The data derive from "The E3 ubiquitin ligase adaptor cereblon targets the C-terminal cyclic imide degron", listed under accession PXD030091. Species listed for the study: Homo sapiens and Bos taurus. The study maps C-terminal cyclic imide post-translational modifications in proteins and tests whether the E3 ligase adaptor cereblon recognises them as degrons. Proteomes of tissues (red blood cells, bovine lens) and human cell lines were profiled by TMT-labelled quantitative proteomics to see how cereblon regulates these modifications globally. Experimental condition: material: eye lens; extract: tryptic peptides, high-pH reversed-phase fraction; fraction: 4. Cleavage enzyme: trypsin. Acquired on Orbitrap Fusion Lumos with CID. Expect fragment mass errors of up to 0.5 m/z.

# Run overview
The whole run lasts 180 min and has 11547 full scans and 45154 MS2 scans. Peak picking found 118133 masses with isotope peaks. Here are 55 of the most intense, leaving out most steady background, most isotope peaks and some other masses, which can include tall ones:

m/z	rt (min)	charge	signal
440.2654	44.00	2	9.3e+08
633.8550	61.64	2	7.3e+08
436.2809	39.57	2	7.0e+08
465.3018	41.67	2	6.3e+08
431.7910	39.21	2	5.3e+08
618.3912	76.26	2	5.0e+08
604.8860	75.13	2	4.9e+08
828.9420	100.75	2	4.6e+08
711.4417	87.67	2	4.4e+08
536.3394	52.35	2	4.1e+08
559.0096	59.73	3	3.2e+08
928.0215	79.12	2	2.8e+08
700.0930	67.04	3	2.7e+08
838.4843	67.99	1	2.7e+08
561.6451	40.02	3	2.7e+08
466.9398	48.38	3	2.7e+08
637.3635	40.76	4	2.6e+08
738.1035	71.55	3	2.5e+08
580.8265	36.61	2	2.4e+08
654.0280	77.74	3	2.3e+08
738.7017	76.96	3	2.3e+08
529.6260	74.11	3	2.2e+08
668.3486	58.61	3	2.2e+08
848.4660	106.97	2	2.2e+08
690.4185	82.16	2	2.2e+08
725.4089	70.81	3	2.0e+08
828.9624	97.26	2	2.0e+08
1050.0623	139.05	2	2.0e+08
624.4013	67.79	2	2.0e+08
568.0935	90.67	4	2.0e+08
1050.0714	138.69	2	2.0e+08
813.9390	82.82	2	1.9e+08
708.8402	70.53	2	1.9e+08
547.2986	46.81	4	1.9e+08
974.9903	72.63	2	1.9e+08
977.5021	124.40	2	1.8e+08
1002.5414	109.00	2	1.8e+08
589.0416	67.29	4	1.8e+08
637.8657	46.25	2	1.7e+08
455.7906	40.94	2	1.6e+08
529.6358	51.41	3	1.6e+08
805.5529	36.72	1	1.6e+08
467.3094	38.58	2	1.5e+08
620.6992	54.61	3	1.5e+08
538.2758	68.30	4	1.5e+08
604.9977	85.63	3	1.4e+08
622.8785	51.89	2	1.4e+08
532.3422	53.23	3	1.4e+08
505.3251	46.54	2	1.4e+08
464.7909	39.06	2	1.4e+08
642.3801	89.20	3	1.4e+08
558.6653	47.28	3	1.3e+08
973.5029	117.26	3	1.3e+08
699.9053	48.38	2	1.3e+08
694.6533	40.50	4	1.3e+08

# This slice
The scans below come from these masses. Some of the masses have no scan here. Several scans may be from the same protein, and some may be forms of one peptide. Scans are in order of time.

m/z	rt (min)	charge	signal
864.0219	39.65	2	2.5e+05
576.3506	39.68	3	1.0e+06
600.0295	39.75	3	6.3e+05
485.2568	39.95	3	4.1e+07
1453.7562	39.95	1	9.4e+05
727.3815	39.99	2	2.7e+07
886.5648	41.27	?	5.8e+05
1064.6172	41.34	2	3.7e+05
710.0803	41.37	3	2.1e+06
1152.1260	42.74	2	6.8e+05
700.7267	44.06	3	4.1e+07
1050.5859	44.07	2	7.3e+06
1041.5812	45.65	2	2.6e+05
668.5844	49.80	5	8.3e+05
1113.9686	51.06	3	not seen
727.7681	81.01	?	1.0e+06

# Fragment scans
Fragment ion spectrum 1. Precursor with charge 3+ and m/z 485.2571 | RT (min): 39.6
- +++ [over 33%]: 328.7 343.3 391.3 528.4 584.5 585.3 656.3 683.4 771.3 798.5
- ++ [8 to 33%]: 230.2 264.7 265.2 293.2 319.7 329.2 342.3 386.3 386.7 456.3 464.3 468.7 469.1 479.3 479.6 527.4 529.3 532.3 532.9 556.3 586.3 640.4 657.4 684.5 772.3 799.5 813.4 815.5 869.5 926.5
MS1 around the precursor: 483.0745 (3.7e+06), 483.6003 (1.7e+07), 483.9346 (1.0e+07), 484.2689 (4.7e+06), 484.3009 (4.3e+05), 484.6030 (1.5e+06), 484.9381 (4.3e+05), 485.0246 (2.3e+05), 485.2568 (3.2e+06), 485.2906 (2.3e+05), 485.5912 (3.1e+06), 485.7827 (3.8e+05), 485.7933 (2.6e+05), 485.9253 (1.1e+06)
Fragment ions: 585.3 is y5, 584.5 is b4, 328.7 is y6^2, 798.5 is b6, 391.3 is y3, 528.4 is y4, 656.3 is y6, 771.3 is y7, 343.3 is b1, 683.4 is b5, 586.3 is y5 iso1, 386.3 is y7^2, 799.5 is b6 iso1, 772.3 is y7 iso1, 527.4 is b3, 926.5 is b8, 657.4 is y6 iso1, 479.3 is prec-H2O^3, 532.3 is b9^2, 556.3 is y11^2, 684.5 is b5 iso1, 529.3 is y4 iso1, 640.4 is b11^2, 319.7 is y6-H2O^2, 869.5 is b7
Call: (tmt)-IPSGVDAGHSER
Posterior probability: 0.99
Other contenders: none

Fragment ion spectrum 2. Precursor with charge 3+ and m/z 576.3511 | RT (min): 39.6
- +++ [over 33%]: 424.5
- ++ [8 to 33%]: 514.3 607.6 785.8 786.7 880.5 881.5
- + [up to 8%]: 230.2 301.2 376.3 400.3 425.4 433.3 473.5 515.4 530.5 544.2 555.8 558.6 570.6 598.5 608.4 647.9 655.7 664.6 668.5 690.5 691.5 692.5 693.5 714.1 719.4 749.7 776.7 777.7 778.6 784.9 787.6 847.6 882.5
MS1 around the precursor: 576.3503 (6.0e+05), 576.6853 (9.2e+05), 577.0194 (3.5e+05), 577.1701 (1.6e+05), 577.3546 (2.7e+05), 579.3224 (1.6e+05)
Fragment ions: 424.5 is y4^2, 880.5 is b7, 607.6 is y8^2, 514.3 is b3, 881.5 is b7 iso1, 664.6 is y9^2, 530.5 is y6^2, 714.1 is y10^2, 400.3 is b2, 515.4 is b3 iso1, 376.3 is y1, 301.2 is b1, 647.9 is b9^2, 668.5 is b5, 847.6 is y4, 433.3 is y2
Call: (tmt)-AVNPGPDGK(tmt)GK(tmt)
Posterior probability: 0.99
Other contenders: none

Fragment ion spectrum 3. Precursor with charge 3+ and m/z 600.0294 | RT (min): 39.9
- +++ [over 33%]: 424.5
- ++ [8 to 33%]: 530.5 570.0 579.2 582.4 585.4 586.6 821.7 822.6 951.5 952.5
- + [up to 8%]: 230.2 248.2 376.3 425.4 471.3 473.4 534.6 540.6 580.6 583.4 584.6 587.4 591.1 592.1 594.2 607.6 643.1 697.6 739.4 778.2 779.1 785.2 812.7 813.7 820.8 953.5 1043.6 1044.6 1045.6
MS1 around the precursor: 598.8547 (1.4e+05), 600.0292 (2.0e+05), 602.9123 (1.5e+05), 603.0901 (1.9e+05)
Against scan 2, this peptide measures about 71.03 Da heavier. Recurring here: scan 2's y1, y4^2, y6^2 and y8^2. Moved by the same mass: that scan's b2 to 471.3 (b3 here), b3 to 585.4 (b4 here), b5 to 739.4 (b6 here), b7 to 951.5 (b8 here).
Fragment ions: 424.5 is y4^2, 951.5 is b8, 952.5 is b8 iso1, 585.4 is b4, 530.5 is y6^2, 607.6 is y8^2, 594.2 is prec-H2O^3, 471.3 is b3, 376.3 is y1, 739.4 is b6
Call: (tmt)-AAVNPGPDGK(tmt)GK(tmt)
Posterior probability: 0.70
Other contenders: none

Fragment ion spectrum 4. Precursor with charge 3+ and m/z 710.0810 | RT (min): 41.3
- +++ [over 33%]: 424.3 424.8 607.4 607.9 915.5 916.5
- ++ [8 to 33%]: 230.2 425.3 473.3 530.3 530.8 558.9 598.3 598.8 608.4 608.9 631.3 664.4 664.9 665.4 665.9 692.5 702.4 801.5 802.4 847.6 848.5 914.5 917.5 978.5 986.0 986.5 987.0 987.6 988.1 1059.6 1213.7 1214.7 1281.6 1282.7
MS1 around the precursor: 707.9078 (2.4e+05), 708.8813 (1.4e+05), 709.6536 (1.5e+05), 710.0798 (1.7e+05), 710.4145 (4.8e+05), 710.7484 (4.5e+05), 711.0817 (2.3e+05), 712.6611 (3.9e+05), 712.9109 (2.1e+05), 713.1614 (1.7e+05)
Against scan 2, this peptide measures about 401.19 Da heavier. The peaks in common include that scan's y4, y4^2, y6^2, y8^2 and y9^2. Moved by the same mass, divided by the ion's charge: scan 2's b1 to 702.4 (b6 here), b2 to 801.5 (b7 here), b3 to 915.5 (b8 here), b7 to 1281.6 (b12 here), y10^2 to 914.5 (y15^2 here).
Fragment ions: 424.3 is y4^2, 607.4 is y8^2, 915.5 is b8, 916.5 is b8 iso1, 801.5 is b7, 631.3 is b5, 1281.6 is b12, 598.3 is y8-H2O^2, 1282.7 is b12 iso1, 1213.7 is y8, 702.4 is b6, 802.4 is b7 iso1, 847.6 is y4, 664.4 is y9^2, 914.5 is y15^2, 530.3 is y6^2, 558.9 is y7^2, 1059.6 is y6, 230.2 is b3^2
Call: (tmt)-ASATAAVNPGPDGK(tmt)GK(tmt)
Posterior probability: 0.99
Other contenders: none

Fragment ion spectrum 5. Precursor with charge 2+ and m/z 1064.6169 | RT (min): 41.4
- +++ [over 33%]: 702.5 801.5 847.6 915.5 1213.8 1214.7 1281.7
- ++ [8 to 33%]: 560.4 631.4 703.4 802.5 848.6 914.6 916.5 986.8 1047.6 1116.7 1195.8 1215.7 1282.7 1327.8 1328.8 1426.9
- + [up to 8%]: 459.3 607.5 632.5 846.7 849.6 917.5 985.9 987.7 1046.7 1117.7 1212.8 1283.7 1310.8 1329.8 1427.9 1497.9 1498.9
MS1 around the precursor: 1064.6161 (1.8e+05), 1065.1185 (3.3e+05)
The same neutral mass as scan 4, at another charge and at about the same time. Recurring here: scan 4's b6, b7, b8, b12, y4, y8, y8^2 and y15^2.
Fragment ions: 847.6 is y4, 1213.8 is y8, 915.5 is b8, 801.5 is b7, 702.5 is b6, 1281.7 is b12, 1214.7 is y8 iso1, 916.5 is b8 iso1, 848.6 is y4 iso1, 1327.8 is y9, 1282.7 is b12 iso1, 1116.7 is y7, 631.4 is b5, 802.5 is b7 iso1, 1328.8 is y9 iso1, 703.4 is b6 iso1, 560.4 is b4, 1195.8 is y8-H2O, 1426.9 is y10, 914.6 is y15^2, 1117.7 is y7 iso1, 1497.9 is y11, 607.5 is y8^2, 459.3 is b3, 1498.9 is y11 iso1, 1427.9 is y10 iso1, 632.5 is b5 iso1
Call: (tmt)-ASATAAVNPGPDGK(tmt)GK(tmt)
Posterior probability: 0.99
Other contenders: none

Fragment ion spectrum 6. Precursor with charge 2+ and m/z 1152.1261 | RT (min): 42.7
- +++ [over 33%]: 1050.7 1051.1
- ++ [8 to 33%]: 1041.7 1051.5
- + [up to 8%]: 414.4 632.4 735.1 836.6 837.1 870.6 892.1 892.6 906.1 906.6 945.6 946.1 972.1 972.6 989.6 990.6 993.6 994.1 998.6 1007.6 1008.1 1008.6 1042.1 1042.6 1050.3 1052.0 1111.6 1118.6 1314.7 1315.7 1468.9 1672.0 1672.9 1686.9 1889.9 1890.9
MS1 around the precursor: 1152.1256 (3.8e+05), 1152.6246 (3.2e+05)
Fragment ions: 1007.6 is b13^2, 989.6 is y8, 1314.7 is b8, 1889.9 is y14, 1672.0 is b9, 414.4 is b2, 972.1 is b12^2, 1890.9 is y14 iso1, 836.6 is b9^2, 632.4 is y7, 972.6 is y8-NH3, 1315.7 is b8 iso1, 1672.9 is b9 iso1, 1118.6 is y9, 990.6 is y8 iso1
Call: (tmt)-AIPVS(hexnac)REEK(tmt)PSSAPSS
Posterior probability: 0.35
Other contenders: none

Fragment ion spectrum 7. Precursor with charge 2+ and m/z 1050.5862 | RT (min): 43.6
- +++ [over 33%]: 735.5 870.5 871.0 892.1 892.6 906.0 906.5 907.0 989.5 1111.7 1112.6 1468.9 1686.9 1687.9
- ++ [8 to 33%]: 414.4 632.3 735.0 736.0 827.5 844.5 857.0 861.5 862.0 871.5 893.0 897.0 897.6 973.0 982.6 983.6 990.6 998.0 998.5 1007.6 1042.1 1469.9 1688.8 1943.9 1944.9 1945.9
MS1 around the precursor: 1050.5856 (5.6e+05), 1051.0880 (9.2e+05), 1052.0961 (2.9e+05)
Fragment ions: 906.5 is b13^2, 989.5 is y8, 1111.7 is b8, 1687.9 is y14 iso1, 1686.9 is y14, 1112.6 is b8 iso1, 870.5 is b12^2, 1468.9 is b9, 414.4 is b2, 735.0 is b9^2, 1469.9 is b9 iso1, 998.5 is b15^2, 990.6 is y8 iso1, 861.5 is b12-H2O^2, 982.6 is b7, 632.3 is y7, 897.0 is b13-H2O^2
Call: (tmt)-AIPVSREEK(tmt)PSSAPSS
Posterior probability: 0.90
Other contenders: none

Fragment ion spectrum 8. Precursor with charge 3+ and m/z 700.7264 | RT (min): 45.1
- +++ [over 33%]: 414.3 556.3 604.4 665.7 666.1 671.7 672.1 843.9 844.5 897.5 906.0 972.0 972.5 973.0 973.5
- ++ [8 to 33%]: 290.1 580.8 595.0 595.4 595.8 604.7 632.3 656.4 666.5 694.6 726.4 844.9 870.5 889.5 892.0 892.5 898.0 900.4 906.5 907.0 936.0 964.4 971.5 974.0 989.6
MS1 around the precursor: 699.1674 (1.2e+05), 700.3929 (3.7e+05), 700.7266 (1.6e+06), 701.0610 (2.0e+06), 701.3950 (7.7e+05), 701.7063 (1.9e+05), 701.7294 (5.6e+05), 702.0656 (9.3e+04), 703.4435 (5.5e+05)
Same neutral mass as scan 7, in a different charge state. Recurring here: scan 7's b2, b12^2, b13^2, y7 and y8.
Fragment ions: 604.4 is b13^3, 843.9 is y14^2, 906.0 is b13^2, 666.1 is b15^3, 414.3 is b2, 556.3 is b8^2, 580.8 is b12^3, 989.6 is y8, 290.1 is y3, 870.5 is b12^2, 900.4 is y15^2, 964.4 is b7-H2O, 632.3 is y7
Call: (tmt)-AIPVSREEK(tmt)PSSAPSS
Posterior probability: 0.90
Other contenders: none

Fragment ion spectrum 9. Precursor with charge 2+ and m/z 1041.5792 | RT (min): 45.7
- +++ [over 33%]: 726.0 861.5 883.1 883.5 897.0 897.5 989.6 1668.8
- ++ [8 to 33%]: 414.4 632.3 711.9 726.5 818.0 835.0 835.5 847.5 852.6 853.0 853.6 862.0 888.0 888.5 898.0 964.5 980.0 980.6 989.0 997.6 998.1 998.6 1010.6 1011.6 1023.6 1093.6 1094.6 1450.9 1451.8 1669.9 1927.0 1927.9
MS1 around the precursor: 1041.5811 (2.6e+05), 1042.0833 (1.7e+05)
Relative to scan 8, this peptide measures about 18.01 Da lighter. Shared peaks include scan 8's b2, y7 and y8. Shifted by that mass, divided by the ion's charge: scan 8's b12^2 to 861.5, b13^2 to 897.0, y14^2 to 835.0.
Fragment ions: 897.0 is b13^2, 726.0 is b9^2, 1668.8 is y14, 861.5 is b12^2, 989.6 is y8, 1450.9 is b9, 414.4 is b2, 989.0 is b15^2, 1669.9 is y14 iso1, 1093.6 is b8, 835.0 is y14^2, 818.0 is b11^2, 964.5 is b7, 1451.8 is b9 iso1, 853.6 is b6, 632.3 is y7, 1094.6 is b8 iso1
Call: (tmt)-AIPVSRE(-h2o)EK(tmt)PSSAPSS
Posterior probability: 0.60
Other contenders: (tmt)-AIPVSREE(-h2o)K(tmt)PSSAPSS [0.15]; (tmt)-AIPVS(-h2o)REEK(tmt)PSSAPSS [0.15]
The site of the modification is ambiguous.

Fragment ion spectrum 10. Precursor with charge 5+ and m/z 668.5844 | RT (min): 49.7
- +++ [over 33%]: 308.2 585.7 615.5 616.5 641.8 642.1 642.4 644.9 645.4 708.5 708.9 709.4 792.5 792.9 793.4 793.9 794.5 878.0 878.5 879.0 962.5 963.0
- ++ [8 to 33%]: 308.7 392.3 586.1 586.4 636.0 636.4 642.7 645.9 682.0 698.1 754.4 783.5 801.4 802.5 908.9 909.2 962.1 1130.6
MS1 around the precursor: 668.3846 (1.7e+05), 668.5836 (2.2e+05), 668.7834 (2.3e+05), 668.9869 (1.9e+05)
Fragment ions: 615.5 is y4, 792.9 is y15^2, 644.9 is b10^2, 708.5 is y13^2, 308.2 is y4^2, 878.0 is b16^2, 962.5 is b18^2, 783.5 is y6, 392.3 is y6^2, 754.4 is b4-H2O, 1130.6 is b22^2
Call: (tmt)-GK(tmt)AGPPPGPAPGSGPAPAPAPAPAQPAPAAK(tmt) via the M+1 peak
Posterior probability: 0.60
Other contenders: none

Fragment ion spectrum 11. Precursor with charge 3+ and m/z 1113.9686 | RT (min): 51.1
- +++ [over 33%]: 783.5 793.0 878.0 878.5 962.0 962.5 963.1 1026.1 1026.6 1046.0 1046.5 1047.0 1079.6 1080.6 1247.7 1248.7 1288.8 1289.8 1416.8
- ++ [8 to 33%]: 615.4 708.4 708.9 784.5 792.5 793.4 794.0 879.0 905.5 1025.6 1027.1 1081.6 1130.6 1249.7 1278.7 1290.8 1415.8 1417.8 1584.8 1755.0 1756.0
Fragment ions: 962.5 is b18^2, 1046.5 is b20^2, 1248.7 is y11, 783.5 is y6, 1288.8 is b10, 1026.1 is y21^2, 878.5 is b16^2, 1416.8 is y13, 1289.8 is b10 iso1, 1080.6 is y9, 793.0 is y15^2, 1249.7 is y11 iso1, 1417.8 is y13 iso1, 708.9 is y13^2, 784.5 is y6 iso1, 615.4 is y4, 1278.7 is b25^2, 1081.6 is y9 iso1, 1130.6 is b22^2 or y24-NH3^2, 1584.8 is y15, 905.5 is y18^2, 1755.0 is b16, 1756.0 is b16 iso1
Call: (tmt)-GK(tmt)AGPPPGPAPGSGPAPAPAPAPAQ(deam)PAPAAK(tmt) via the M+1 peak
Posterior probability: 0.75
Other contenders: (tmt)-GK(tmt)AGPPPGPAPGSGPAPAPAPAPAQPAPAAK(tmt) via the M+2 peak [0.15]
The 1 Da shift has two readings: isotope or deamidation.

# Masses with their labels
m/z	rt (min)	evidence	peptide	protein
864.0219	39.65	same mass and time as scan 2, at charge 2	(tmt)-AVNPGPDGK(tmt)GK(tmt)	CRYBB1
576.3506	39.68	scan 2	(tmt)-AVNPGPDGK(tmt)GK(tmt)	CRYBB1
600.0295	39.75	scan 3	(tmt)-AAVNPGPDGK(tmt)GK(tmt) (uncertain)	CRYBB1, if the peptide is right
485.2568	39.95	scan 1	(tmt)-IPSGVDAGHSER	CRYAA
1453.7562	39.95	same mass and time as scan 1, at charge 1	(tmt)-IPSGVDAGHSER	CRYAA
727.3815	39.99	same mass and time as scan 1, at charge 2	(tmt)-IPSGVDAGHSER	CRYAA
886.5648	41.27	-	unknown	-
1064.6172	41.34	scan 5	(tmt)-ASATAAVNPGPDGK(tmt)GK(tmt)	CRYBB1
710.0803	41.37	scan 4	(tmt)-ASATAAVNPGPDGK(tmt)GK(tmt)	CRYBB1
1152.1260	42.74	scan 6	(tmt)-AIPVS(hexnac)REEK(tmt)PSSAPSS (only a guess)	CRYAA, if the peptide is right
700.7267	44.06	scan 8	(tmt)-AIPVSREEK(tmt)PSSAPSS	CRYAA
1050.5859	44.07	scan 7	(tmt)-AIPVSREEK(tmt)PSSAPSS	CRYAA
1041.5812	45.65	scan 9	(tmt)-AIPVSRE(-h2o)EK(tmt)PSSAPSS (site uncertain)	CRYAA
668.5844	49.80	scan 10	(tmt)-GK(tmt)AGPPPGPAPGSGPAPAPAPAPAQPAPAAK(tmt) via the M+1 peak (uncertain)	CRYBB1, if the peptide is right
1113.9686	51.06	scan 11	(tmt)-GK(tmt)AGPPPGPAPGSGPAPAPAPAPAQ(deam)PAPAAK(tmt) via the M+1 peak (uncertain)	CRYBB1
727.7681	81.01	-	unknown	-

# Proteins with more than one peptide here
- Scans 1, 7, 8 and 9: 2 peptides of Alpha-crystallin A chain (CRYAA, P02470). These scans cover residues 146-173 of its 173 residues. Scan 6 may belong here too.
- Scans 2, 4, 5 and 11: 3 peptides of Beta-crystallin B1 (CRYBB1, P07318). These scans cover residues 8-52 of its 253 residues. Scans 3 and 10 may belong here too.